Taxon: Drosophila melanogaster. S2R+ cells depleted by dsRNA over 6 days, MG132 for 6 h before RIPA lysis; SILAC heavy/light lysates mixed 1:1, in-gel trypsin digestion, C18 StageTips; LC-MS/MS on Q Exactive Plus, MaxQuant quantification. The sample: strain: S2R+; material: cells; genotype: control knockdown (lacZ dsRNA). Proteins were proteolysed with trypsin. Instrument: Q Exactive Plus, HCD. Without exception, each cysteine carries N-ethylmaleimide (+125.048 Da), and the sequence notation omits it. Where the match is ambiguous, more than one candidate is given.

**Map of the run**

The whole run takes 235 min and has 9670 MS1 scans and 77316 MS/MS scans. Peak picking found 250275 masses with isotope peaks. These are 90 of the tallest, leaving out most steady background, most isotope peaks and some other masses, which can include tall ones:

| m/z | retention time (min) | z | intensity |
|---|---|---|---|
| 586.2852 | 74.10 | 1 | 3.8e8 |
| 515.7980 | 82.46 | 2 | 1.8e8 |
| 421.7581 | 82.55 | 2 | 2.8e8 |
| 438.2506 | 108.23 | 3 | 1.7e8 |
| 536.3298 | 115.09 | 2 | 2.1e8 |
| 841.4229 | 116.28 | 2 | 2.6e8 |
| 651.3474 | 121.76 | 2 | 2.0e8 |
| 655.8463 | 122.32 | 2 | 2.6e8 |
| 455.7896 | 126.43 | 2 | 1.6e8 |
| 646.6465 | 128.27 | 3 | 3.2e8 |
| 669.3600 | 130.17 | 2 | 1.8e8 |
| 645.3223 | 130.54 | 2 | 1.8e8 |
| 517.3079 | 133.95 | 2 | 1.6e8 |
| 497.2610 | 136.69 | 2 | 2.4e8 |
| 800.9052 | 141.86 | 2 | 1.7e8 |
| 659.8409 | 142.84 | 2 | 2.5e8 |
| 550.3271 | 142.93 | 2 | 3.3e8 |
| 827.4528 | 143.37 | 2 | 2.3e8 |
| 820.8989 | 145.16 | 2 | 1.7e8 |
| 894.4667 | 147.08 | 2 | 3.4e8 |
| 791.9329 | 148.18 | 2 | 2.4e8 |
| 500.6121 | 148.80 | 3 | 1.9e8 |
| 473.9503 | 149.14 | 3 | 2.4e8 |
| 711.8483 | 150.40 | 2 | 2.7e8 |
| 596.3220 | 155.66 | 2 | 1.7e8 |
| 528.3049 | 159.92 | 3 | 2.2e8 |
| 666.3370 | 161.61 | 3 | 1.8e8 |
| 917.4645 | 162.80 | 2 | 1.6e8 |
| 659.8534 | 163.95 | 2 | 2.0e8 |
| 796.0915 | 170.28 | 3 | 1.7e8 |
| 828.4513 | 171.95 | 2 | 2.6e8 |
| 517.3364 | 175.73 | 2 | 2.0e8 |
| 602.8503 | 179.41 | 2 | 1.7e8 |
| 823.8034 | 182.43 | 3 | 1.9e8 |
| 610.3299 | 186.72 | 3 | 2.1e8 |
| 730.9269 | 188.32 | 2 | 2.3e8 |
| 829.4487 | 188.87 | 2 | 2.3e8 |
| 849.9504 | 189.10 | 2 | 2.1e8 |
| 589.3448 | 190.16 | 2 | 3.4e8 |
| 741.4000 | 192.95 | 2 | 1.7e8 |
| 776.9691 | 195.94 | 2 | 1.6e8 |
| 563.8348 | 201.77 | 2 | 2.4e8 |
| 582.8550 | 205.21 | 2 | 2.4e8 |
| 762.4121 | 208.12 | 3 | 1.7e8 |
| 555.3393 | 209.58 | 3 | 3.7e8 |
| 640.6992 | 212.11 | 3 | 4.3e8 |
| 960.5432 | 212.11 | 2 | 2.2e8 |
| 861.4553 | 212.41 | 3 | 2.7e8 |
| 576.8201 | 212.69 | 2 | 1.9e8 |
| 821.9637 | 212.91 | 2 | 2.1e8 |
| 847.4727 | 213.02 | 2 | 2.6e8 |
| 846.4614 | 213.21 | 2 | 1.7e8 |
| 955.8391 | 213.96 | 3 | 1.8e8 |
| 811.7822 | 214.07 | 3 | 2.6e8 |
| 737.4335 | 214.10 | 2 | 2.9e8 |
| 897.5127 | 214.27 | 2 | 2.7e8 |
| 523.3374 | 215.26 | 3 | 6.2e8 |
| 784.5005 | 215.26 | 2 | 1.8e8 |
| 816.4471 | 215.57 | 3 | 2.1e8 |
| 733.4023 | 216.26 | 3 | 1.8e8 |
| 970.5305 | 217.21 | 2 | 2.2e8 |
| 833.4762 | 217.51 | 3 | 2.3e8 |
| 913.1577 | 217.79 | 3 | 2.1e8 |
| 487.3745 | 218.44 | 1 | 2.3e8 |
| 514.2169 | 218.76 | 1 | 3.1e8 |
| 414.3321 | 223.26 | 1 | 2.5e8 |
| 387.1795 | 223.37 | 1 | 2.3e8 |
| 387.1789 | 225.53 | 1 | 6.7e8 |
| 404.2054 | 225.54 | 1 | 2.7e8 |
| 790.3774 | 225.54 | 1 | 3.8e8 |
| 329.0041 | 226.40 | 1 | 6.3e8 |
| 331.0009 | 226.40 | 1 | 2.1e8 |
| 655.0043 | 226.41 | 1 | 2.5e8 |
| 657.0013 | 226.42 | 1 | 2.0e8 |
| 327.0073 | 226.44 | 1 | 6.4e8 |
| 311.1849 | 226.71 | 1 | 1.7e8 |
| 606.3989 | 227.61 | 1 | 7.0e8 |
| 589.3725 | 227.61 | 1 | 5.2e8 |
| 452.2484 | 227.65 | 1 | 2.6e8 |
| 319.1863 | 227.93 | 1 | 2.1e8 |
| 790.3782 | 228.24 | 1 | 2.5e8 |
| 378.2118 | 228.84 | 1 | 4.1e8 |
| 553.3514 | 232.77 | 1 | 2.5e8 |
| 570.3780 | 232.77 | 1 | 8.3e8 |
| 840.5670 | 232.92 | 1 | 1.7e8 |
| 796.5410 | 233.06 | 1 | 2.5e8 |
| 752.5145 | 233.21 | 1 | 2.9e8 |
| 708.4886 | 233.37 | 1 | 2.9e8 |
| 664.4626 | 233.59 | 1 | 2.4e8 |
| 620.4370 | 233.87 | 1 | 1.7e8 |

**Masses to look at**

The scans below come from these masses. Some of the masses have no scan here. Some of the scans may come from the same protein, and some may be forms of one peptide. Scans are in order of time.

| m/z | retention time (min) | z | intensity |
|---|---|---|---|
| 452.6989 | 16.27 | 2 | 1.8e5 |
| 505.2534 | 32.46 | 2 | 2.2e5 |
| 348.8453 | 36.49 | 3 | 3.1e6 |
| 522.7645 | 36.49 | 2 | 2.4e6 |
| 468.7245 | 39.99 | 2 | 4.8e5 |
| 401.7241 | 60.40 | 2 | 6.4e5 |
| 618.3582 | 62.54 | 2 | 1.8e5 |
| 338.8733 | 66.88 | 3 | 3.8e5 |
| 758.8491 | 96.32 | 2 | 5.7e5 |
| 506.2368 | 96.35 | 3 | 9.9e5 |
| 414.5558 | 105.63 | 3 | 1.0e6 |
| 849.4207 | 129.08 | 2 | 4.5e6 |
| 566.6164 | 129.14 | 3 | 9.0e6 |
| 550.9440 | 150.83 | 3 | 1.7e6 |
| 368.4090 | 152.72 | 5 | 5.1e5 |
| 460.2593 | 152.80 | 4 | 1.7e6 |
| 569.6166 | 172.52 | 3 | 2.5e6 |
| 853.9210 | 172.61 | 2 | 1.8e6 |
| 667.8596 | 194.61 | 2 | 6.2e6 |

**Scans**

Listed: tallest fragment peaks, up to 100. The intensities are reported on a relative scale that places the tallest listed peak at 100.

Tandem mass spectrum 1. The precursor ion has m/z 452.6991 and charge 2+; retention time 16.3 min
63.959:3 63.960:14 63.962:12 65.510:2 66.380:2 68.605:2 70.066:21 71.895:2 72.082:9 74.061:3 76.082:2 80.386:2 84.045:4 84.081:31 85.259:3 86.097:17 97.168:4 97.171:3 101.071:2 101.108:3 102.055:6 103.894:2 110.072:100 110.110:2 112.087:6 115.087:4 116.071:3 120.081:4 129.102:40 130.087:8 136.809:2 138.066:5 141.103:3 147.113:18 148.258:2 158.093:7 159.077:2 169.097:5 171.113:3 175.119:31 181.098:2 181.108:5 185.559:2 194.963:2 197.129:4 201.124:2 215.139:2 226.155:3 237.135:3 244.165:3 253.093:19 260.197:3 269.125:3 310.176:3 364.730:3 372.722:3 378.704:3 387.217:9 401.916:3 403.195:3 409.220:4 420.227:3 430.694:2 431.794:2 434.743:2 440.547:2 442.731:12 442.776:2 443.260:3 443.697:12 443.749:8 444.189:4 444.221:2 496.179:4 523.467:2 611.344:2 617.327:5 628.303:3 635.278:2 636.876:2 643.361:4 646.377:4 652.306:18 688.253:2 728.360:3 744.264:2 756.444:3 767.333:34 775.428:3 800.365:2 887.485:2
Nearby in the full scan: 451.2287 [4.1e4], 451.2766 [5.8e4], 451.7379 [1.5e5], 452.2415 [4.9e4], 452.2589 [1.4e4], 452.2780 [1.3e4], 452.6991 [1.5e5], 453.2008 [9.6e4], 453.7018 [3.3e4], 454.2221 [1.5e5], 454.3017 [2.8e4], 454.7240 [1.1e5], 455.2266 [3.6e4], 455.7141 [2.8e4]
Best candidate: HDNESFR [very likely, 90%]
Protein: Dishevelled associated activator of morphogenesis, isoform D (DAAM, M9MSM5)
Identified fragments: 175.119 (y(1) +R) | 409.220 (y(3) +SF) | 652.306 (y(5) +NE) | 767.333 (y(6) +D) | 253.093 (b(2) +HD) | 496.179 (b(4) +NE) | 158.093 (y(1)-NH3) | 635.278 (y(5)-NH3) | 443.697 (prec-H2O(2+)) | 444.189 (prec-NH3(2+)) | 84.045 (E-H2O immonium) | 102.055 (E immonium) | 110.072 (H immonium) | 112.087 (R-NH3 immonium) | 120.081 (F immonium)

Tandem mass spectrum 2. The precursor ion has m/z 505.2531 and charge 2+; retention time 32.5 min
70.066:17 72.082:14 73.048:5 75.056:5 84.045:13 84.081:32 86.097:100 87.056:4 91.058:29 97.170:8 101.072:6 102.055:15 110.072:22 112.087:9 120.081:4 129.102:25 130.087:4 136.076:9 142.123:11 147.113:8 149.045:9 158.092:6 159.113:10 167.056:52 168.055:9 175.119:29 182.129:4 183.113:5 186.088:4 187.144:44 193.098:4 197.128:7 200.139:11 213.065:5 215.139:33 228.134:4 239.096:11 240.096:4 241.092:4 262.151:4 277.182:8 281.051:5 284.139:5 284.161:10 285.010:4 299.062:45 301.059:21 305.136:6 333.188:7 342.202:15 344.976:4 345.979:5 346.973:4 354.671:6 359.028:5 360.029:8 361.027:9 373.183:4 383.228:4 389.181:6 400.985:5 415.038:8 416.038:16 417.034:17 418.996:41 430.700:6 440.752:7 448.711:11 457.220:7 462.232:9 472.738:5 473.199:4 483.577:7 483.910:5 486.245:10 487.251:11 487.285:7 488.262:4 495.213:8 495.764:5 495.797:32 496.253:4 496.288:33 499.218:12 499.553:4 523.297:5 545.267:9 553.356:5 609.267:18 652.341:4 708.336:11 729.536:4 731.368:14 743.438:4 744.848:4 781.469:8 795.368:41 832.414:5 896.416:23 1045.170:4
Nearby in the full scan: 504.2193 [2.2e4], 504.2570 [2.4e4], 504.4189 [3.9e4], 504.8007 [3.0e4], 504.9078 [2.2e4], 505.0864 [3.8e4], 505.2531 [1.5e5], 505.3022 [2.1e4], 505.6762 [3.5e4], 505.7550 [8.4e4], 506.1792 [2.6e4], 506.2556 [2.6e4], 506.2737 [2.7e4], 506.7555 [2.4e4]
Best candidate: ITSVM[+15.9949]EASR [near certain, 99%]
Protein: Dishevelled associated activator of morphogenesis, isoform D (DAAM, M9MSM5)
Identified fragments: 175.119 (y(1) +R) | 262.151 (y(2) +S) | 333.188 (y(3) +A) | 462.232 (y(4) +E) | 609.267 (y(5) +M[+15.9949]) | 305.136 (y(5)(2+)) | 708.336 (y(6) +V) | 354.671 (y(6)(2+)) | 795.368 (y(7) +S) | 896.416 (y(8) +T) | 448.711 (y(8)(2+)) | 215.139 (b(2) +IT) | 158.092 (y(1)-NH3) | 545.267 (y(5)-CH4SO) | 731.368 (y(7)-CH4SO) | 389.181 (y(7)-H2O(2+)) | 832.414 (y(8)-CH4SO) | 197.128 (b(2)-H2O) | 284.161 (b(3)-H2O) | 383.228 (b(4)-H2O) | 187.144 (a(2)) | 496.253 (prec-H2O(2+)) | 72.082 (V immonium) | 84.045 (E-H2O immonium) | 86.097 (L/I immonium) | 102.055 (E immonium) | 112.087 (R-NH3 immonium)

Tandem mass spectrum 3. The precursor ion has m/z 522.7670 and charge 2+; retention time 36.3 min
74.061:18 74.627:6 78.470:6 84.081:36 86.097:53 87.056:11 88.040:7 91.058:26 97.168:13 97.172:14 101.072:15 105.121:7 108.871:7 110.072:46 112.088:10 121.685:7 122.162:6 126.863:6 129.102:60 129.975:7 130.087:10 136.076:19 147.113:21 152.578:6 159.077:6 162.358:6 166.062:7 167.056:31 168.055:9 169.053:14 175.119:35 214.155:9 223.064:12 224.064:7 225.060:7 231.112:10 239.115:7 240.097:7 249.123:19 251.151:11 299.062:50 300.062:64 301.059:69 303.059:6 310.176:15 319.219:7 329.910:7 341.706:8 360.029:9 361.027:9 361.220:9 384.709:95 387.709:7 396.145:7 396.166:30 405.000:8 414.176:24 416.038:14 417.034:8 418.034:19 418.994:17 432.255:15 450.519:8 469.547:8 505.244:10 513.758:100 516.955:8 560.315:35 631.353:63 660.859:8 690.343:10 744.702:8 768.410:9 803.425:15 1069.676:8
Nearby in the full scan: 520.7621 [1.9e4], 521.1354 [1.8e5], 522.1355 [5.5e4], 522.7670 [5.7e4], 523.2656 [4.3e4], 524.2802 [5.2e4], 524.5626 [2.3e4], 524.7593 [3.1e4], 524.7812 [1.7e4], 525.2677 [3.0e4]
Best candidate: EFHAQASVR [near certain, 99%]
Protein: Dishevelled associated activator of morphogenesis, isoform D (DAAM, M9MSM5)
Identified fragments: 175.119 (y(1) +R) | 361.220 (y(3) +SV) | 432.255 (y(4) +A) | 560.315 (y(5) +Q) | 631.353 (y(6) +A) | 768.410 (y(7) +H) | 384.709 (y(7)(2+)) | 414.176 (b(3) +EFH) | 396.166 (b(3)-H2O) | 249.123 (a(2)) | 513.758 (prec-H2O(2+)) | 101.072 (Q immonium) | 110.072 (H immonium) | 112.088 (R-NH3 immonium)

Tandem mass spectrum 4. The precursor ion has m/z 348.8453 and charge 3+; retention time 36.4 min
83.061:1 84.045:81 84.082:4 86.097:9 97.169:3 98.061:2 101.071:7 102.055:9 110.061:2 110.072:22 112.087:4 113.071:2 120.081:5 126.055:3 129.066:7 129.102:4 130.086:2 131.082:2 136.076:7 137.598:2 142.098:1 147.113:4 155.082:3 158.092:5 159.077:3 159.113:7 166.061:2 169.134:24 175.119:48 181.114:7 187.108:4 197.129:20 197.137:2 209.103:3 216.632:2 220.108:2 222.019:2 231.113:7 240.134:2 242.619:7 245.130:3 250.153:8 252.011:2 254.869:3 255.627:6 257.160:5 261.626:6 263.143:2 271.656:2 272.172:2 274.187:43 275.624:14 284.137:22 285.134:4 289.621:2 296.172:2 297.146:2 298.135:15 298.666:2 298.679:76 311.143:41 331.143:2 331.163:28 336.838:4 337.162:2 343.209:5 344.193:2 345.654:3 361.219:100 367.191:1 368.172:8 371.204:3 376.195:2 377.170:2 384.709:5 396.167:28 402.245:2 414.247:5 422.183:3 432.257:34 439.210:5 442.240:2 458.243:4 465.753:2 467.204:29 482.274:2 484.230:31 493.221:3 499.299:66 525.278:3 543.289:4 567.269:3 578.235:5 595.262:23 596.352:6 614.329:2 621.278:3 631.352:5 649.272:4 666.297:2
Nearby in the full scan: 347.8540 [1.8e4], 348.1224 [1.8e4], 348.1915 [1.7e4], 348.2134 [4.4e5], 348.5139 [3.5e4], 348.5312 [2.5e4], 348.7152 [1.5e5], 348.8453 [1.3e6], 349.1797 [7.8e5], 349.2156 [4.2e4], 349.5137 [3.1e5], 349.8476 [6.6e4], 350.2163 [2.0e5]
Same neutral mass as scan 3, in a different charge state and at about the same time. Shared peaks include that scan's y(1), y(3), y(4), y(6) and y(7)(2+).
Best candidate: EFHAQASVR [near certain, 99%]
Protein: Dishevelled associated activator of morphogenesis, isoform D (DAAM, M9MSM5)
Identified fragments: 175.119 (y(1) +R) | 274.187 (y(2) +V) | 137.598 (y(2)(2+)) | 361.219 (y(3) +S) | 181.114 (y(3)(2+)) | 432.257 (y(4) +A) | 216.632 (y(4)(2+)) | 631.352 (y(6) +AQ) | 384.709 (y(7)(2+) +H) | 458.243 (y(8)(2+) +F) | 158.092 (y(1)-NH3) | 257.160 (y(2)-NH3) | 343.209 (y(3)-H2O) | 344.193 (y(3)-NH3) | 414.247 (y(4)-H2O) | 543.289 (y(5)-NH3) | 271.656 (y(5)-H2O(2+)) | 614.329 (y(6)-NH3) | 376.195 (y(7)-NH3(2+)) | 396.167 (b(3)-H2O) | 467.204 (b(4)-H2O) | 595.262 (b(5)-H2O) | 298.135 (b(5)-H2O(2+)) | 666.297 (b(6)-H2O) | 377.170 (b(7)-H2O(2+)) | 102.055 (a(1)) | 131.082 (internal AS-CO) | 159.077 (internal AS) | 159.113 (internal SV-CO) | 187.108 (internal SV) | 209.103 (internal HA) | 285.134 (internal FH) | 337.162 (internal HAQ) | 484.230 (internal FHAQ) | 84.045 (E-H2O immonium) | 101.071 (Q immonium) | 110.072 (H immonium) | 112.087 (R-NH3 immonium) | 120.081 (F immonium)

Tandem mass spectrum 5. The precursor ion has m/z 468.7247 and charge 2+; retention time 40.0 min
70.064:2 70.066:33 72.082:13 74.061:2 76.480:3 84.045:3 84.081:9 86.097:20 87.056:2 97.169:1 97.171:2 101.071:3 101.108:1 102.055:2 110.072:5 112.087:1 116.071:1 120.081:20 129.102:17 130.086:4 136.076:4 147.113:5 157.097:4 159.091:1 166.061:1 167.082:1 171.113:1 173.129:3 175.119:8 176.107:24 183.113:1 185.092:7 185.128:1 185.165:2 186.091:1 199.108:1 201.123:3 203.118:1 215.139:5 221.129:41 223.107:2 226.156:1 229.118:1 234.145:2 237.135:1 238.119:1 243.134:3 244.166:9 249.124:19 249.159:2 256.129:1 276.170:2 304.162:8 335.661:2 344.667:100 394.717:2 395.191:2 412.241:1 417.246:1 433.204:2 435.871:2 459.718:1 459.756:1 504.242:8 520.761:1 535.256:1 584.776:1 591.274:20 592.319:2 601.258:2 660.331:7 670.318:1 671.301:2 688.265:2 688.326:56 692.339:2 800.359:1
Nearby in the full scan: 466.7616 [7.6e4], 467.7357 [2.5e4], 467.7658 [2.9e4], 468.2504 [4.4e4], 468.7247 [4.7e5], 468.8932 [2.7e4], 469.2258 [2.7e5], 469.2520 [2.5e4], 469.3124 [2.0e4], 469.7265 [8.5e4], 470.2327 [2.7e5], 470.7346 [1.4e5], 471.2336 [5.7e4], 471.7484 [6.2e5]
Best candidate: FTPSAEER [near certain, 99%]
Protein: Dishevelled associated activator of morphogenesis, isoform D (DAAM, M9MSM5)
Identified fragments: 175.119 (y(1) +R) | 304.162 (y(2) +E) | 591.274 (y(5) +SAE) | 688.326 (y(6) +P) | 344.667 (y(6)(2+)) | 395.191 (y(7)(2+) +T) | 249.124 (b(2) +FT) | 433.204 (b(4) +PS) | 504.242 (b(5) +A) | 670.318 (y(6)-H2O) | 671.301 (y(6)-NH3) | 335.661 (y(6)-H2O(2+)) | 221.129 (a(2)) | 459.718 (prec-H2O(2+)) | 157.097 (internal PS-CO) | 167.082 (internal PS-H2O) | 171.113 (internal TP-CO) | 185.092 (internal PS) | 199.108 (internal TP) | 238.119 (internal PSA-H2O) | 256.129 (internal PSA) | 70.066 (P immonium) | 74.061 (T immonium) | 84.045 (E-H2O immonium) | 102.055 (E immonium) | 112.087 (R-NH3 immonium) | 120.081 (F immonium)

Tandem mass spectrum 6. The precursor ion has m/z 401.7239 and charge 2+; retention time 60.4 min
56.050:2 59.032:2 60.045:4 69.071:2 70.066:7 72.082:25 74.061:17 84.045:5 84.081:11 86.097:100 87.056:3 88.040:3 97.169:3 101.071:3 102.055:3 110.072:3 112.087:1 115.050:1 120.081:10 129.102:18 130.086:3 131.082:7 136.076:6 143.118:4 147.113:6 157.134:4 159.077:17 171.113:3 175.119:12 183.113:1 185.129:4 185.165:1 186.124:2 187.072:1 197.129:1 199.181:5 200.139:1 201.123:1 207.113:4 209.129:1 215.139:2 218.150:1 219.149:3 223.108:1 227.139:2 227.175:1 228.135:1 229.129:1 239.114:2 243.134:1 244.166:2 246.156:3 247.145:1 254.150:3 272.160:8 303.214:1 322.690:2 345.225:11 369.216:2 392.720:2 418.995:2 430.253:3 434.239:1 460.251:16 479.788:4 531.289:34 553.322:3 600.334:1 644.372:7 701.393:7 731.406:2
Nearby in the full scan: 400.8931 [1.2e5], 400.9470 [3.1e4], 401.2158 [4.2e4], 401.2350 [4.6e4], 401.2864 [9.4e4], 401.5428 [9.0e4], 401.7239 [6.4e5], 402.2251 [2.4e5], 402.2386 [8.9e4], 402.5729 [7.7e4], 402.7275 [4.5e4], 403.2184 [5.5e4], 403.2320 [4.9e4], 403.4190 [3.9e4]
Best candidate: TGLADVAR [near certain, 99%]
Protein: Dishevelled associated activator of morphogenesis, isoform D (DAAM, M9MSM5)
Identified fragments: 175.119 (y(1) +R) | 246.156 (y(2) +A) | 345.225 (y(3) +V) | 460.251 (y(4) +D) | 531.289 (y(5) +A) | 644.372 (y(6) +L) | 322.690 (y(6)(2+)) | 701.393 (y(7) +G) | 159.077 (b(2) +TG) | 272.160 (b(3) +L) | 229.129 (y(2)-NH3) | 254.150 (b(3)-H2O) | 74.061 (a(1)) | 131.082 (a(2)) | 244.166 (a(3)) | 392.720 (prec-H2O(2+)) | 143.118 (internal GL-CO) | 157.134 (internal LA-CO) | 171.113 (internal GL) | 185.129 (internal LA) | 187.072 (internal AD) | 72.082 (V immonium) | 86.097 (L/I immonium) | 88.040 (D immonium) | 112.087 (R-NH3 immonium)

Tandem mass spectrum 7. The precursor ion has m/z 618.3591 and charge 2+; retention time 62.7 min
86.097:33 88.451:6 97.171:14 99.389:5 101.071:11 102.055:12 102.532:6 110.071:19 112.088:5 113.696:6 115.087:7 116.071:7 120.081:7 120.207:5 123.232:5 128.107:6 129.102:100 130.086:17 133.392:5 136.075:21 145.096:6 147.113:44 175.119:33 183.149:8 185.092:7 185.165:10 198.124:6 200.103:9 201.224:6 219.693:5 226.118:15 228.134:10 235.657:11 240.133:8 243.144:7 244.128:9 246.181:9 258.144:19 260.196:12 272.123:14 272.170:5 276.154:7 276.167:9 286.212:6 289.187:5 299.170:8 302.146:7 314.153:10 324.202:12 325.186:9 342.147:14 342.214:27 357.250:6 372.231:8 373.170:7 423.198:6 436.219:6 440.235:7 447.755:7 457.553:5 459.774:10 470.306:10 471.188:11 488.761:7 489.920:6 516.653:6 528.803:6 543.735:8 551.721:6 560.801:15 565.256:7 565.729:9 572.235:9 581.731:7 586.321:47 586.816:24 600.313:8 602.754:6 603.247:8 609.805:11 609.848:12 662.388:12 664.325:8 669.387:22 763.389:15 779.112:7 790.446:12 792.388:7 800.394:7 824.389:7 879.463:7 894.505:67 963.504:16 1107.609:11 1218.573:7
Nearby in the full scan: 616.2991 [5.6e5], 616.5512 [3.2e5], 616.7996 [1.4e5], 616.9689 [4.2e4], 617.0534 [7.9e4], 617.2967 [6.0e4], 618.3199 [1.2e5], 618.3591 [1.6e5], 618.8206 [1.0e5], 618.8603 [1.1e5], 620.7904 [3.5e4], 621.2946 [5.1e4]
Best candidate: KNVPQPTNPLK [near certain, 99%]
Protein: Dishevelled associated activator of morphogenesis, isoform D (DAAM, M9MSM5)
Identified fragments: 147.113 (y(1) +K) | 260.196 (y(2) +L) | 357.250 (y(3) +P) | 669.387 (y(6) +PTN) | 894.505 (y(8) +PQ) | 447.755 (y(8)(2+)) | 1107.609 (y(10) +NV) | 243.144 (b(2) +KN) | 342.214 (b(3) +V) | 879.463 (b(8)) | 440.235 (b(8)(2+)) | 488.761 (b(9)(2+) +P) | 129.102 (y(1)-H2O) | 130.086 (y(1)-NH3) | 226.118 (b(2)-NH3) | 324.202 (b(3)-H2O) | 325.186 (b(3)-NH3) | 609.848 (prec-NH3(2+)) | 86.097 (L/I immonium) | 101.071 (Q immonium)

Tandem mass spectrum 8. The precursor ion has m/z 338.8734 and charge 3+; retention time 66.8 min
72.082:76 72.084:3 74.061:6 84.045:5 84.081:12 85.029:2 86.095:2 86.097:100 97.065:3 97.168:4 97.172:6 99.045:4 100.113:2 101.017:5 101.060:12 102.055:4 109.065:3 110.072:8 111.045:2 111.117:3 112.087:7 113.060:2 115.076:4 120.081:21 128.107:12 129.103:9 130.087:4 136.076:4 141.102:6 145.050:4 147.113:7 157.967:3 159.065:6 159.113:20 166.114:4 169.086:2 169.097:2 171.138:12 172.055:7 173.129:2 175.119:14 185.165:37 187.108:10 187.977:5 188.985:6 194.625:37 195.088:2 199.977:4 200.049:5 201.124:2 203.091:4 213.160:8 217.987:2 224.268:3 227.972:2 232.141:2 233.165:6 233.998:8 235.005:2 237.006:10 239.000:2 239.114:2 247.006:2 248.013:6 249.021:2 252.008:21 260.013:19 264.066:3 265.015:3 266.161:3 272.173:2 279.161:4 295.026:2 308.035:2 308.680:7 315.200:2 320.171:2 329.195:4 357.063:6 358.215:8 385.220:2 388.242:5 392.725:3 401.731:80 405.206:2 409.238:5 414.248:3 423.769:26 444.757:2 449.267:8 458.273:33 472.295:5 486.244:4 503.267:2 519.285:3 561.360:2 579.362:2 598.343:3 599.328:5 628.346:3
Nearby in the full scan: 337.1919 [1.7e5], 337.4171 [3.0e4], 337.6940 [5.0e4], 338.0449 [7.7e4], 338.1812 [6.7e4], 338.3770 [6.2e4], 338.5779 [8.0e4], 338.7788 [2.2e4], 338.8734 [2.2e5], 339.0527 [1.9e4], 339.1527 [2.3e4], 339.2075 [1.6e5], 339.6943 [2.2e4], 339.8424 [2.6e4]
Best candidate: VLSVIDGRR [near certain, 99%]
Protein: Dishevelled associated activator of morphogenesis, isoform D (DAAM, M9MSM5)
Identified fragments: 175.119 (y(1) +R) | 166.114 (y(2)(2+) +R) | 388.242 (y(3) +G) | 194.625 (y(3)(2+)) | 503.267 (y(4) +D) | 308.680 (y(5)(2+) +I) | 358.215 (y(6)(2+) +V) | 401.731 (y(7)(2+) +S) | 458.273 (y(8)(2+) +L) | 213.160 (b(2) +VL) | 486.244 (y(4)-NH3) | 598.343 (y(5)-H2O) | 599.328 (y(5)-NH3) | 392.725 (y(7)-H2O(2+)) | 449.267 (y(8)-H2O(2+)) | 185.165 (a(2)) | 159.113 (internal SV-CO) | 169.097 (internal SV-H2O) | 173.129 (internal LS-CO) | 187.108 (internal SV) | 201.124 (internal LS) | 72.082 (V immonium) | 86.097 (L/I immonium) | 112.087 (R-NH3 immonium)

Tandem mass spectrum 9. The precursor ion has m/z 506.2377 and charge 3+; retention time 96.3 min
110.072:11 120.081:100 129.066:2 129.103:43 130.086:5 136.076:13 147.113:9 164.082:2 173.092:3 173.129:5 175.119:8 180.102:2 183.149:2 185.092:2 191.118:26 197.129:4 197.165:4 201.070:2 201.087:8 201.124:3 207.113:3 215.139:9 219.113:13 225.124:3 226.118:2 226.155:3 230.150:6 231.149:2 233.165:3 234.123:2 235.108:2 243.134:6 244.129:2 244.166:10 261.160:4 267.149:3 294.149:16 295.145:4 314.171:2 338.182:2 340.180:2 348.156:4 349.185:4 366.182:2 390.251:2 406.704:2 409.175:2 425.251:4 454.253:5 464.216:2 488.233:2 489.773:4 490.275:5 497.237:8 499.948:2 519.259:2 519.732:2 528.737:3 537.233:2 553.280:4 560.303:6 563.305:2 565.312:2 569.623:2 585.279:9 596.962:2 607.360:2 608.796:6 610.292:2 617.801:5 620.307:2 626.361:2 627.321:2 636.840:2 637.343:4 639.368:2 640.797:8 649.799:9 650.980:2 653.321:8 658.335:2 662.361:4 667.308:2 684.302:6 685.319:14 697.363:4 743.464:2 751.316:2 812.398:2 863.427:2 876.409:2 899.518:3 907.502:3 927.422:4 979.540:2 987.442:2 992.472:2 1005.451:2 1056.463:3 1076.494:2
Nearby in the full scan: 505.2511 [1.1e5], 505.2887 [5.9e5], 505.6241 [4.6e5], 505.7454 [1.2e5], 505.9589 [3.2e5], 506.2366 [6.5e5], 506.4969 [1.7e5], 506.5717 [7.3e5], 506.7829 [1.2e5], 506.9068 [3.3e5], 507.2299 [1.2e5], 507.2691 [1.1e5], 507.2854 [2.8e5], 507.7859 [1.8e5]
Best candidate: FAELEDKFQDM[+15.9949]K [near certain, 99%]
Protein: Dishevelled associated activator of morphogenesis, isoform D (DAAM, M9MSM5)
Identified fragments: 147.113 (y(1) +K) | 294.149 (y(2) +M[+15.9949]) | 409.175 (y(3) +D) | 537.233 (y(4) +Q) | 684.302 (y(5) +F) | 812.398 (y(6) +K) | 406.704 (y(6)(2+)) | 927.422 (y(7) +D) | 464.216 (y(7)(2+)) | 1056.463 (y(8) +E) | 528.737 (y(8)(2+)) | 585.279 (y(9)(2+) +L) | 649.799 (y(10)(2+) +E) | 685.319 (y(11)(2+) +A) | 219.113 (b(2) +FA) | 348.156 (b(3) +E) | 129.103 (y(1)-H2O) | 130.086 (y(1)-NH3) | 230.150 (y(2)-CH4SO) | 620.307 (y(5)-CH4SO) | 863.427 (y(7)-CH4SO) | 992.472 (y(8)-CH4SO) | 519.732 (y(8)-H2O(2+)) | 553.280 (y(9)-CH4SO(2+)) | 617.801 (y(10)-CH4SO(2+)) | 640.797 (y(10)-H2O(2+)) | 653.321 (y(11)-CH4SO(2+)) | 191.118 (a(2)) | 173.092 (internal AE-CO) | 201.087 (internal AE) | 215.139 (internal EL-CO) | 225.124 (internal EL-H2O) | 243.134 (internal EL) | 244.129 (internal DK) | 314.171 (internal AEL) | 519.259 (internal DKFQ) | 120.081 (F immonium)

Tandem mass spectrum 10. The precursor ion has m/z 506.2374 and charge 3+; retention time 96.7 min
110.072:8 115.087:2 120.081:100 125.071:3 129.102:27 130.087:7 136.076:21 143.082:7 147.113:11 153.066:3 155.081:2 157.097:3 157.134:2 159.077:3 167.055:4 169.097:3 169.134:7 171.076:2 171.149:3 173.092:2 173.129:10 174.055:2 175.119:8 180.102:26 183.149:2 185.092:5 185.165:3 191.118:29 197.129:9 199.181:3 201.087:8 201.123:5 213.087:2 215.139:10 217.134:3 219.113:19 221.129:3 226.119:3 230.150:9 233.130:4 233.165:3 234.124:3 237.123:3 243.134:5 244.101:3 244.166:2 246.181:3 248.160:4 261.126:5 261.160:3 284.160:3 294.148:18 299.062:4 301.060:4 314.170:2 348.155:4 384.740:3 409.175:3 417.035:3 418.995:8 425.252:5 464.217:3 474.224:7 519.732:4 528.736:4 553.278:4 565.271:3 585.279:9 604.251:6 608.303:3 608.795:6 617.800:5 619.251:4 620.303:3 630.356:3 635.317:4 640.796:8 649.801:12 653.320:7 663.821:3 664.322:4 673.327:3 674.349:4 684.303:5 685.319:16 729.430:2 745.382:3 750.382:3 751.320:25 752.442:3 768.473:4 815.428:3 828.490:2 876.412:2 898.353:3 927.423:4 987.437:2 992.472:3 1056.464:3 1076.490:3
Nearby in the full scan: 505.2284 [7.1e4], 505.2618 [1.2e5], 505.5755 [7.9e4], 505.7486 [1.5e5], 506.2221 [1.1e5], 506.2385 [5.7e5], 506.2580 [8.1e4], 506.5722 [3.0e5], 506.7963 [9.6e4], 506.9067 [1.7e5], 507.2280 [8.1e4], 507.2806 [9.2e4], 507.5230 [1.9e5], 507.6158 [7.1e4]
The same precursor as scan 9 and at about the same time. The peaks in common include scan 9's y(5), y(7), y(7)(2+), y(8), y(8)(2+), y(9)(2+), y(10)(2+) and y(11)(2+).
Best candidate: FAELEDKFQDM[+15.9949]K [near certain, 99%]
Protein: Dishevelled associated activator of morphogenesis, isoform D (DAAM, M9MSM5)
Identified fragments: 147.113 (y(1) +K) | 294.148 (y(2) +M[+15.9949]) | 409.175 (y(3) +D) | 684.303 (y(5) +FQ) | 927.423 (y(7) +DK) | 464.217 (y(7)(2+)) | 1056.464 (y(8) +E) | 528.736 (y(8)(2+)) | 585.279 (y(9)(2+) +L) | 649.801 (y(10)(2+) +E) | 685.319 (y(11)(2+) +A) | 219.113 (b(2) +FA) | 348.155 (b(3) +E) | 129.102 (y(1)-H2O) | 130.087 (y(1)-NH3) | 230.150 (y(2)-CH4SO) | 620.303 (y(5)-CH4SO) | 992.472 (y(8)-CH4SO) | 519.732 (y(8)-H2O(2+)) | 553.278 (y(9)-CH4SO(2+)) | 617.800 (y(10)-CH4SO(2+)) | 640.796 (y(10)-H2O(2+)) | 653.320 (y(11)-CH4SO(2+)) | 191.118 (a(2)) | 314.170 (internal AEL) | 120.081 (F immonium)

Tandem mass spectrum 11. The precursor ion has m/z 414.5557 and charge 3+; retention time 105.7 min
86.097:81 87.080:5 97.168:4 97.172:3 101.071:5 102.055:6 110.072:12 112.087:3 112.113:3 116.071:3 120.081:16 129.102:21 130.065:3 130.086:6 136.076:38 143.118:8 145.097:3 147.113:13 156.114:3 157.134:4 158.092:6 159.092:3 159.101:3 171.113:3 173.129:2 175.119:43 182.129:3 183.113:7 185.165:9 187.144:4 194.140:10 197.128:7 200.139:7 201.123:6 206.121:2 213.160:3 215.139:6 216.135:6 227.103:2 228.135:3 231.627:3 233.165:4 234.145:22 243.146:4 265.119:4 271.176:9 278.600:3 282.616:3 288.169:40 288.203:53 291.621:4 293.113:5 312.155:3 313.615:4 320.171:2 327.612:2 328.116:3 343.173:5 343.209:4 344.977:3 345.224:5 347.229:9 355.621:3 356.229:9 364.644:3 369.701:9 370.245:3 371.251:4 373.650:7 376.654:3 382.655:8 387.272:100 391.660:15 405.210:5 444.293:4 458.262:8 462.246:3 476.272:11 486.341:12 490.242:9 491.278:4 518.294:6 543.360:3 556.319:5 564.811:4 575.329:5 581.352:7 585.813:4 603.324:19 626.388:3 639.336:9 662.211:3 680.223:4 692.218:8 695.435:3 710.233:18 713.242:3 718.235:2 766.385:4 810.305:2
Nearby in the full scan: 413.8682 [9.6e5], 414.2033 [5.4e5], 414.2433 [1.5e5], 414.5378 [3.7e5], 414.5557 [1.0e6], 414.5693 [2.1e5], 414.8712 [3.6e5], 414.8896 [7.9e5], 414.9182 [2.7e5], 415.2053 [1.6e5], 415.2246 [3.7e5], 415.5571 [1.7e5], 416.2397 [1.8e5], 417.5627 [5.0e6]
Best candidate: ADRFLYEISK [near certain, 99%]
Protein: Dishevelled associated activator of morphogenesis, isoform D (DAAM, M9MSM5)
Identified fragments: 147.113 (y(1) +K) | 234.145 (y(2) +S) | 347.229 (y(3) +I) | 476.272 (y(4) +E) | 639.336 (y(5) +Y) | 320.171 (y(5)(2+)) | 585.813 (y(9)(2+)) | 343.173 (b(3) +ADR) | 490.242 (b(4) +F) | 603.324 (b(5) +L) | 766.385 (b(6) +Y) | 129.102 (y(1)-H2O) | 130.086 (y(1)-NH3) | 216.135 (y(2)-H2O) | 458.262 (y(4)-H2O) | 462.246 (a(4)) | 575.329 (a(5)) | 86.097 (L/I immonium) | 102.055 (E immonium) | 112.087 (R-NH3 immonium) | 120.081 (F immonium) | 136.076 (Y immonium)

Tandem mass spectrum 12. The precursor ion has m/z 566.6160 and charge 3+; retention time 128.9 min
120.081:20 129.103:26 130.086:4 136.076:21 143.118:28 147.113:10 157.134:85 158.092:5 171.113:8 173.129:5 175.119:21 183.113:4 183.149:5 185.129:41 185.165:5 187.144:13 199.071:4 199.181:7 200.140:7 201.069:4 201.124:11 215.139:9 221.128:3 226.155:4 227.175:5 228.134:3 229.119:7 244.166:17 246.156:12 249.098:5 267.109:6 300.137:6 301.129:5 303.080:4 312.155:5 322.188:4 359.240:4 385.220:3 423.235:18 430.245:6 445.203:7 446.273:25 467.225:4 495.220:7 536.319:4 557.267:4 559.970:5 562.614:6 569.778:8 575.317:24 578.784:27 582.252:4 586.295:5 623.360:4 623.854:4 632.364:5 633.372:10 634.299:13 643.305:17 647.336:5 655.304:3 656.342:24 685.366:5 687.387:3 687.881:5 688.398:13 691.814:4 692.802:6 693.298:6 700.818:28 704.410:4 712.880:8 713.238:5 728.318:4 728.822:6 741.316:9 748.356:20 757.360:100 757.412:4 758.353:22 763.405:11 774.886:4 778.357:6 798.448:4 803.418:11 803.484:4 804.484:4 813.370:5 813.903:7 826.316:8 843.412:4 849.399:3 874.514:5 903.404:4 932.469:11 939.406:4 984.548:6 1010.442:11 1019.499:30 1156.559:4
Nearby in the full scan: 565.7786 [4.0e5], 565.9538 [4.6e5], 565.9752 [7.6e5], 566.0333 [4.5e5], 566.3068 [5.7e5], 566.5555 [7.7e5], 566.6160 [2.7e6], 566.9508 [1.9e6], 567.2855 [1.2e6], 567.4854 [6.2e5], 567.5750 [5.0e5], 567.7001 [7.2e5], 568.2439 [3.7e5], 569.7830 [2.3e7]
Best candidate: ALLDEHSEDIESLAR [near certain, 99%]
Protein: Dishevelled associated activator of morphogenesis, isoform D (DAAM, M9MSM5)
Identified fragments: 175.119 (y(1) +R) | 246.156 (y(2) +A) | 359.240 (y(3) +L) | 446.273 (y(4) +S) | 575.317 (y(5) +E) | 688.398 (y(6) +I) | 803.418 (y(7) +D) | 932.469 (y(8) +E) | 1019.499 (y(9) +S) | 1156.559 (y(10) +H) | 578.784 (y(10)(2+)) | 643.305 (y(11)(2+) +E) | 700.818 (y(12)(2+) +D) | 757.360 (y(13)(2+) +L) | 813.903 (y(14)(2+) +L) | 185.129 (b(2) +AL) | 1010.442 (b(9)) | 158.092 (y(1)-NH3) | 569.778 (y(10)-H2O(2+)) | 634.299 (y(11)-H2O(2+)) | 691.814 (y(12)-H2O(2+)) | 748.356 (b(7)-H2O) | 157.134 (a(2)) | 173.129 (internal SL-CO) | 183.113 (internal SL-H2O) | 199.181 (internal LL-CO) | 201.124 (internal SL) | 227.175 (internal LL) | 229.119 (internal LD) | 249.098 (internal EH-H2O) | 267.109 (internal EH) | 495.220 (internal LDEH)

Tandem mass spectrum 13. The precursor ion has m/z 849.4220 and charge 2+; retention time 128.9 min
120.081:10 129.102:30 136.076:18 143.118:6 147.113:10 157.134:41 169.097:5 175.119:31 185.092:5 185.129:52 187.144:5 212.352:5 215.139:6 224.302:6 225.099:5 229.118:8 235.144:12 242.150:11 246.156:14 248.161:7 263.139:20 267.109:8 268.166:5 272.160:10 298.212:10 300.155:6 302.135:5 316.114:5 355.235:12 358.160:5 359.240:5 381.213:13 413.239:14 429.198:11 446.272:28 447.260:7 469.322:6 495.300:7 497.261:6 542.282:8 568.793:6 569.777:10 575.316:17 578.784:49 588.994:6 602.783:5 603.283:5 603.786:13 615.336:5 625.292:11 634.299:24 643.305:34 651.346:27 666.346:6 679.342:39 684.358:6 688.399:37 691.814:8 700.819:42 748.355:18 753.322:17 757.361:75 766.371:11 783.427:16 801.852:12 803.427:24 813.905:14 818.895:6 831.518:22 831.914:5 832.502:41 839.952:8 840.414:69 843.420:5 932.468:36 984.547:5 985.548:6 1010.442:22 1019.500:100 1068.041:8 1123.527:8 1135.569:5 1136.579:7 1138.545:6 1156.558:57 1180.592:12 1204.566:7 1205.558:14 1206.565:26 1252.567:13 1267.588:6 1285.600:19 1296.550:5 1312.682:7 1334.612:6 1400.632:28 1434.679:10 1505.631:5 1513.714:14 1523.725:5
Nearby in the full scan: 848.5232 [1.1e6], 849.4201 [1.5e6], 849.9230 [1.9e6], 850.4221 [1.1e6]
Same neutral mass as scan 12, at another charge and at about the same time. Recurring here: scan 12's y(8), y(9), y(10), y(10)(2+), y(11)(2+), y(12)(2+), y(13)(2+) and y(14)(2+).
Best candidate: ALLDEHSEDIESLAR [near certain, 99%]
Protein: Dishevelled associated activator of morphogenesis, isoform D (DAAM, M9MSM5)
Identified fragments: 175.119 (y(1) +R) | 246.156 (y(2) +A) | 359.240 (y(3) +L) | 446.272 (y(4) +S) | 575.316 (y(5) +E) | 688.399 (y(6) +I) | 803.427 (y(7) +D) | 932.468 (y(8) +E) | 1019.500 (y(9) +S) | 1156.558 (y(10) +H) | 578.784 (y(10)(2+)) | 1285.600 (y(11) +E) | 643.305 (y(11)(2+)) | 1400.632 (y(12) +D) | 700.819 (y(12)(2+)) | 1513.714 (y(13) +L) | 757.361 (y(13)(2+)) | 813.905 (y(14)(2+) +L) | 185.129 (b(2) +AL) | 298.212 (b(3) +L) | 413.239 (b(4) +D) | 542.282 (b(5) +E) | 679.342 (b(6) +H) | 766.371 (b(7) +S) | 1010.442 (b(9) +ED) | 1123.527 (b(10) +I) | 1252.567 (b(11) +E) | 1523.725 (b(14) +SLA) | 1138.545 (y(10)-H2O) | 569.777 (y(10)-H2O(2+)) | 1267.588 (y(11)-H2O) | 634.299 (y(11)-H2O(2+)) | 691.814 (y(12)-H2O(2+)) | 1434.679 (b(13)-H2O) | 157.134 (a(2)) | 651.346 (a(6)) | 840.414 (prec-H2O(2+)) | 225.099 (internal HS) | 229.118 (internal LD) | 267.109 (internal EH) | 272.160 (internal SLA) | 358.160 (internal LDE)

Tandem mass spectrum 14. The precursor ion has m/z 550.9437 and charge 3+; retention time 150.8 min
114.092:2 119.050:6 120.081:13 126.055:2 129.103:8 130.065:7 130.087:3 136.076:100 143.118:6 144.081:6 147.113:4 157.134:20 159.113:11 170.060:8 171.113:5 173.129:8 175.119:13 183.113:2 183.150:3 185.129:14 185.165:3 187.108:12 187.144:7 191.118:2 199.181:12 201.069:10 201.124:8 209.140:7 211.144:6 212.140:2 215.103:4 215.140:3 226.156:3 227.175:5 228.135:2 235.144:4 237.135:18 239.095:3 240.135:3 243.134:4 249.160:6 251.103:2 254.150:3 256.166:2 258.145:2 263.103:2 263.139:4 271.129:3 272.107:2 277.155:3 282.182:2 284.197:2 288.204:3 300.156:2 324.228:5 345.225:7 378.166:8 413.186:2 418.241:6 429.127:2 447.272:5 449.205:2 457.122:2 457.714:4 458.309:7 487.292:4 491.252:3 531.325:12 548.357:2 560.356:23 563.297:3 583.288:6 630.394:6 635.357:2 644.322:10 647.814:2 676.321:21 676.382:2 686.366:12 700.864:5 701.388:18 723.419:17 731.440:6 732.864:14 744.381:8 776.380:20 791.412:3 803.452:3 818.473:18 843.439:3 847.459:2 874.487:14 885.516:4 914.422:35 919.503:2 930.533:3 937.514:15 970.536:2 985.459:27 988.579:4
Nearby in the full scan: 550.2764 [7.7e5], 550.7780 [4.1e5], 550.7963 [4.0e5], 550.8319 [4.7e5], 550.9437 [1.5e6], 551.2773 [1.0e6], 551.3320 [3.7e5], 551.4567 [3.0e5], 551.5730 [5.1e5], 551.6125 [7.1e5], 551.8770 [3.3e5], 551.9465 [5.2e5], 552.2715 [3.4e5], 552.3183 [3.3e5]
Best candidate: VSLGEMDKDIQM[+15.9949]LR [very likely, 90%]
Protein: Dishevelled associated activator of morphogenesis, isoform D (DAAM, M9MSM5)
Identified fragments: 175.119 (y(1) +R) | 288.204 (y(2) +L) | 563.297 (y(4) +QM[+15.9949]) | 676.382 (y(5) +I) | 791.412 (y(6) +D) | 919.503 (y(7) +K) | 583.288 (y(9)(2+) +MD) | 647.814 (y(10)(2+) +E) | 676.321 (y(11)(2+) +G) | 732.864 (y(12)(2+) +L) | 776.380 (y(13)(2+) +S) | 187.108 (b(2) +VS) | 970.536 (y(8)-CH4SO) | 644.322 (y(11)-CH4SO(2+)) | 700.864 (y(12)-CH4SO(2+)) | 744.381 (y(13)-CH4SO(2+)) | 282.182 (b(3)-H2O) | 159.113 (a(2))

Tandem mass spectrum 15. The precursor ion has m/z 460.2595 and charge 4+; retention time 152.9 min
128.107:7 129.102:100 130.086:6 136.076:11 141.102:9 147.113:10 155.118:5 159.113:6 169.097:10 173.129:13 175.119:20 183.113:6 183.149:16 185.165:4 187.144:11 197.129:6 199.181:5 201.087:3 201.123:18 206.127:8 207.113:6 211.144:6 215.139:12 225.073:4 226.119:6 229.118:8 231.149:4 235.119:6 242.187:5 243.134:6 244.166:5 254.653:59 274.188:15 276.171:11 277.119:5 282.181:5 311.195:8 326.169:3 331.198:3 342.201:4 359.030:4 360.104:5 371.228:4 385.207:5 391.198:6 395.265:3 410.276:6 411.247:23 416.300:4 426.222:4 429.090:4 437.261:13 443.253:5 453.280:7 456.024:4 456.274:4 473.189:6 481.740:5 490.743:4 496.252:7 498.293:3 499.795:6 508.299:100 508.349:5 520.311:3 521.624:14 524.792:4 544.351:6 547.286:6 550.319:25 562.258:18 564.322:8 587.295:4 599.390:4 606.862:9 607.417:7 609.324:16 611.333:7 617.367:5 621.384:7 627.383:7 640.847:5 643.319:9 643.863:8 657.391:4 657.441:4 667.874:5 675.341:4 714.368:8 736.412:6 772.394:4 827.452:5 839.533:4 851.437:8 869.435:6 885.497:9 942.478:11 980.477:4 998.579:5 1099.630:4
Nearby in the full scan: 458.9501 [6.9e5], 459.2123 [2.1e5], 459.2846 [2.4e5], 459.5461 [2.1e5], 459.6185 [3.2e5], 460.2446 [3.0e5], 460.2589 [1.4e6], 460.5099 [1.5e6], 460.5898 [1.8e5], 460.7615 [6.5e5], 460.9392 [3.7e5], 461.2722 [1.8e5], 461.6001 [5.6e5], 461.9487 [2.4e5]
Best candidate: FKDLLKLEDDIPHVR [near certain, 99%]
Protein: Dishevelled associated activator of morphogenesis, isoform D (DAAM, M9MSM5)
Identified fragments: 175.119 (y(1) +R) | 274.188 (y(2) +V) | 411.247 (y(3) +H) | 206.127 (y(3)(2+)) | 508.299 (y(4) +P) | 254.653 (y(4)(2+)) | 621.384 (y(5) +I) | 311.195 (y(5)(2+)) | 736.412 (y(6) +D) | 851.437 (y(7) +D) | 426.222 (y(7)(2+)) | 980.477 (y(8) +E) | 490.743 (y(8)(2+)) | 547.286 (y(9)(2+) +L) | 611.333 (y(10)(2+) +K) | 667.874 (y(11)(2+) +L) | 521.624 (y(13)(3+) +DL) | 564.322 (y(14)(3+) +K) | 276.171 (b(2) +FK) | 391.198 (b(3) +D) | 617.367 (b(5) +LL) | 609.324 (b(10)(2+)) | 481.740 (y(8)-H2O(2+)) | 326.169 (internal DIP) | 342.201 (internal DLL) | 360.104 (internal EDD) | 371.228 (internal KLE) | 473.189 (internal LEDD)

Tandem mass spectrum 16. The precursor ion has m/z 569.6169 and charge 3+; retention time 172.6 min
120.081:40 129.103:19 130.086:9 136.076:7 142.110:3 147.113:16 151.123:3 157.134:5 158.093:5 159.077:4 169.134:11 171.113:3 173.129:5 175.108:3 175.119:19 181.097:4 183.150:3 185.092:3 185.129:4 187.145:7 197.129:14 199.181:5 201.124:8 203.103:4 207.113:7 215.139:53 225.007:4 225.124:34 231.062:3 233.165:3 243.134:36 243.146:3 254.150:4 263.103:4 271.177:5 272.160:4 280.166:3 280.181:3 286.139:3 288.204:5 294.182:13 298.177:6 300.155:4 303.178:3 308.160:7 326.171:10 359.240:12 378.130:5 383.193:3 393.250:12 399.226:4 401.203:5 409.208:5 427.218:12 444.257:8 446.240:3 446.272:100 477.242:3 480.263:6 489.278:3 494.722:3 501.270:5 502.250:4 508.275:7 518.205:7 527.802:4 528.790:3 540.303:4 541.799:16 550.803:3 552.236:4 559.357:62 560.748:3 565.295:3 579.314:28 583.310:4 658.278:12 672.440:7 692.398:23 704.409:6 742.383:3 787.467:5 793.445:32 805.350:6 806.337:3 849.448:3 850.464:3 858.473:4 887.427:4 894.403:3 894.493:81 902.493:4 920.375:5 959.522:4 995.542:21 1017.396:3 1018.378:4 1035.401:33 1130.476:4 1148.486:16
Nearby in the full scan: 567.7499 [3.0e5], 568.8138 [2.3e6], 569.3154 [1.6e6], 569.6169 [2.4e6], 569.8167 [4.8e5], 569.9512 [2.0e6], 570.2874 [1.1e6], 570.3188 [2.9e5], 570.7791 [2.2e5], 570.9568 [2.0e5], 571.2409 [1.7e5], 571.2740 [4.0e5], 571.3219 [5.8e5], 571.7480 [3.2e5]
Best candidate: GGDNKGEFDDLISALR [near certain, 99%]
Protein: Dishevelled associated activator of morphogenesis, isoform D (DAAM, M9MSM5)
Identified fragments: 175.119 (y(1) +R) | 288.204 (y(2) +L) | 359.240 (y(3) +A) | 446.272 (y(4) +S) | 559.357 (y(5) +I) | 280.181 (y(5)(2+)) | 672.440 (y(6) +L) | 787.467 (y(7) +D) | 902.493 (y(8) +D) | 658.278 (b(7)) | 805.350 (b(8) +F) | 920.375 (b(9) +D) | 1035.401 (b(10) +D) | 518.205 (b(10)(2+)) | 1148.486 (b(11) +L) | 158.093 (y(1)-NH3) | 271.177 (y(2)-NH3) | 1017.396 (b(10)-H2O) | 1018.378 (b(10)-NH3) | 1130.476 (b(11)-H2O) | 254.150 (internal ISA-H2O) | 272.160 (internal ISA) | 378.130 (internal FDD) | 120.081 (F immonium)

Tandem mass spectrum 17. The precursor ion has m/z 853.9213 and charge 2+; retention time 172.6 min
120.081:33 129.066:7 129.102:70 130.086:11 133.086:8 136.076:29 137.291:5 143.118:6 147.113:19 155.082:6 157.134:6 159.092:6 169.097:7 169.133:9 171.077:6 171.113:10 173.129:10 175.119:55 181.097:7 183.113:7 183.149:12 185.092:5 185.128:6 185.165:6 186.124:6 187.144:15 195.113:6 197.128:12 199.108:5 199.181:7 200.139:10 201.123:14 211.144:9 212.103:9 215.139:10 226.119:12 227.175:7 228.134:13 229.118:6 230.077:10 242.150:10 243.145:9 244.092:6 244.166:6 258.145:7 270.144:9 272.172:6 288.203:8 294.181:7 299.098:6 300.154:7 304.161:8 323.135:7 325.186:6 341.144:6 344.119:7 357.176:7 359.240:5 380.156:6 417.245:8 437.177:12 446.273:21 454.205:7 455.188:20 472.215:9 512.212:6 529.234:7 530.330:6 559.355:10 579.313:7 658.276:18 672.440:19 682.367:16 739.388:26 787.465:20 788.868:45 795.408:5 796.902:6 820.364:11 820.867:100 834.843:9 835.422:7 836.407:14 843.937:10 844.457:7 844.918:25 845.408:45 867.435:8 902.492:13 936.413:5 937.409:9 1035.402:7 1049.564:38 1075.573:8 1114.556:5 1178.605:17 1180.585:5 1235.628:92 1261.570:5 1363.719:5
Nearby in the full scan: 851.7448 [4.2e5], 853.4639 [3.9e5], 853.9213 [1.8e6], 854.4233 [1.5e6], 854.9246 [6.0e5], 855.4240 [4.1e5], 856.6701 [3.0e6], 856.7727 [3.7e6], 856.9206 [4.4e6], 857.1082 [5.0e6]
The same neutral mass as scan 16, in a different charge state and at about the same time. Shared peaks include that scan's y(1), y(2), y(3), y(4), y(5), y(6), y(7) and y(8).
Best candidate: GGDNKGEFDDLISALR [near certain, 99%]
Protein: Dishevelled associated activator of morphogenesis, isoform D (DAAM, M9MSM5)
Identified fragments: 175.119 (y(1) +R) | 288.203 (y(2) +L) | 359.240 (y(3) +A) | 446.273 (y(4) +S) | 559.355 (y(5) +I) | 672.440 (y(6) +L) | 787.465 (y(7) +D) | 902.492 (y(8) +D) | 1049.564 (y(9) +F) | 1178.605 (y(10) +E) | 1235.628 (y(11) +G) | 1363.719 (y(12) +K) | 682.367 (y(12)(2+)) | 739.388 (y(13)(2+) +N) | 796.902 (y(14)(2+) +D) | 230.077 (b(3) +GGD) | 344.119 (b(4) +N) | 472.215 (b(5) +K) | 529.234 (b(6) +G) | 658.276 (b(7) +E) | 1035.402 (b(10) +FDD) | 1261.570 (b(12) +LI) | 454.205 (b(5)-H2O) | 455.188 (b(5)-NH3) | 512.212 (b(6)-NH3) | 844.918 (prec-H2O(2+)) | 845.408 (prec-NH3(2+)) | 157.134 (internal AL-CO) | 173.129 (internal IS-CO) | 183.113 (internal IS-H2O) | 185.128 (internal AL) | 186.124 (internal KG) | 199.181 (internal LI-CO) | 201.123 (internal IS) | 227.175 (internal LI) | 229.118 (internal DL) | 243.145 (internal NK) | 120.081 (F immonium)

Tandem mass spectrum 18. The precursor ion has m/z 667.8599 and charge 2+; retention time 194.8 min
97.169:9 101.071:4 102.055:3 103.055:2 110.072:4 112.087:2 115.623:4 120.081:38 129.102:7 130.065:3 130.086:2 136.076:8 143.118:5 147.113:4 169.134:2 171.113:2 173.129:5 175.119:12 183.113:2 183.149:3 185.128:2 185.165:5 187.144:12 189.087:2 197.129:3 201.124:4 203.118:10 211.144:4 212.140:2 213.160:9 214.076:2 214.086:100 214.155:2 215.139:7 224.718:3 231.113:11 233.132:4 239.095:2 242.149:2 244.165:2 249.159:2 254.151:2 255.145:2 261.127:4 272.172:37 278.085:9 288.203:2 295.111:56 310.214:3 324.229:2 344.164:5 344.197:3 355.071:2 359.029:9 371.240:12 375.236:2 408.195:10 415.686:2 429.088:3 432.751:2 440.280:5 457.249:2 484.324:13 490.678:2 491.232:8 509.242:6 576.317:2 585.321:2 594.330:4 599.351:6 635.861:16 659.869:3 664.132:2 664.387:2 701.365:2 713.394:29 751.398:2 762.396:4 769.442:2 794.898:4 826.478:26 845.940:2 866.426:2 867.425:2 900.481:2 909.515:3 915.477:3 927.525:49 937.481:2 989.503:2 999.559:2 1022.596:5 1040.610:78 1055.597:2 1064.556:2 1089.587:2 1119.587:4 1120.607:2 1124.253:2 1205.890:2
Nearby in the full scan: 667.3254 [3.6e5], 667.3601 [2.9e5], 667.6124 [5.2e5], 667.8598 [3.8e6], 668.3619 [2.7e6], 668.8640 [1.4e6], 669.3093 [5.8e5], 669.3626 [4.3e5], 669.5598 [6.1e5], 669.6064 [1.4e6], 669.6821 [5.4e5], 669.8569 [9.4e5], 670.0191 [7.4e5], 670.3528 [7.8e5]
Best candidate: FM[+15.9949]LTINDLVPR [near certain, 99%]
Protein: Dishevelled associated activator of morphogenesis, isoform D (DAAM, M9MSM5)
Identified fragments: 175.119 (y(1) +R) | 272.172 (y(2) +P) | 371.240 (y(3) +V) | 484.324 (y(4) +L) | 599.351 (y(5) +D) | 713.394 (y(6) +N) | 826.478 (y(7) +I) | 927.525 (y(8) +T) | 1040.610 (y(9) +L) | 594.330 (y(10)(2+) +M[+15.9949]) | 295.111 (b(2) +FM[+15.9949]) | 408.195 (b(3) +L) | 509.242 (b(4) +T) | 255.145 (y(2)-NH3) | 909.515 (y(8)-H2O) | 1022.596 (y(9)-H2O) | 585.321 (y(10)-H2O(2+)) | 231.113 (b(2)-CH4SO) | 344.197 (b(3)-CH4SO) | 491.232 (b(4)-H2O) | 900.481 (b(8)-CH4SO) | 635.861 (prec-CH4SO(2+)) | 169.134 (internal VP-CO) | 185.165 (internal LV-CO) | 187.144 (internal LT-CO) | 197.129 (internal VP) | 213.160 (internal LV) | 215.139 (internal LT) | 233.132 (internal M[+15.9949]L-CO) | 261.127 (internal M[+15.9949]L) | 310.214 (internal LVP) | 112.087 (R-NH3 immonium) | 120.081 (F immonium)

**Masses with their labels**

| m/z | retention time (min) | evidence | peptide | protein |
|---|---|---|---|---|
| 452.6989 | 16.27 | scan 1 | HDNESFR | DAAM |
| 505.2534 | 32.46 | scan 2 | ITSVM[+15.9949]EASR | DAAM |
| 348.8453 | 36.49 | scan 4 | EFHAQASVR | DAAM |
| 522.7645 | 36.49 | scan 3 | EFHAQASVR | DAAM |
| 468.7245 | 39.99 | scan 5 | FTPSAEER | DAAM |
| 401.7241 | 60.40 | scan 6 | TGLADVAR | DAAM |
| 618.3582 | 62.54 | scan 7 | KNVPQPTNPLK | DAAM |
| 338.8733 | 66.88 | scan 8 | VLSVIDGRR | DAAM |
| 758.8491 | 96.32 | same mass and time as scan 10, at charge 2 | FAELEDKFQDM[+15.9949]K | DAAM |
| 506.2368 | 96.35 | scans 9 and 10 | FAELEDKFQDM[+15.9949]K | DAAM |
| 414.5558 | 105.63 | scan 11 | ADRFLYEISK | DAAM |
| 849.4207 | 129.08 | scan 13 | ALLDEHSEDIESLAR | DAAM |
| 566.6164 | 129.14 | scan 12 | ALLDEHSEDIESLAR | DAAM |
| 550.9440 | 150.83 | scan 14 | VSLGEMDKDIQM[+15.9949]LR | DAAM |
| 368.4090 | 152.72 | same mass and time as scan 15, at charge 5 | FKDLLKLEDDIPHVR | DAAM |
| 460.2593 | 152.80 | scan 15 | FKDLLKLEDDIPHVR | DAAM |
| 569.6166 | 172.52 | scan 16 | GGDNKGEFDDLISALR | DAAM |
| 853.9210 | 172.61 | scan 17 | GGDNKGEFDDLISALR | DAAM |
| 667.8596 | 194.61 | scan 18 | FM[+15.9949]LTINDLVPR | DAAM |

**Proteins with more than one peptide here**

- Scans 1, 2, 3, 4, 5, 6, 7, 8, 9, 10, 11, 12, 13, 14, 15, 16, 17 and 18: 14 peptides of Dishevelled associated activator of morphogenesis, isoform D (DAAM, M9MSM5). These scans cover residues 951-961, 1028-1036, 1078-1110, 1127-1146, 1212-1226, 1231-1252, 1275-1295, 1333-1339 and 1393-1408 of its 1463 residues.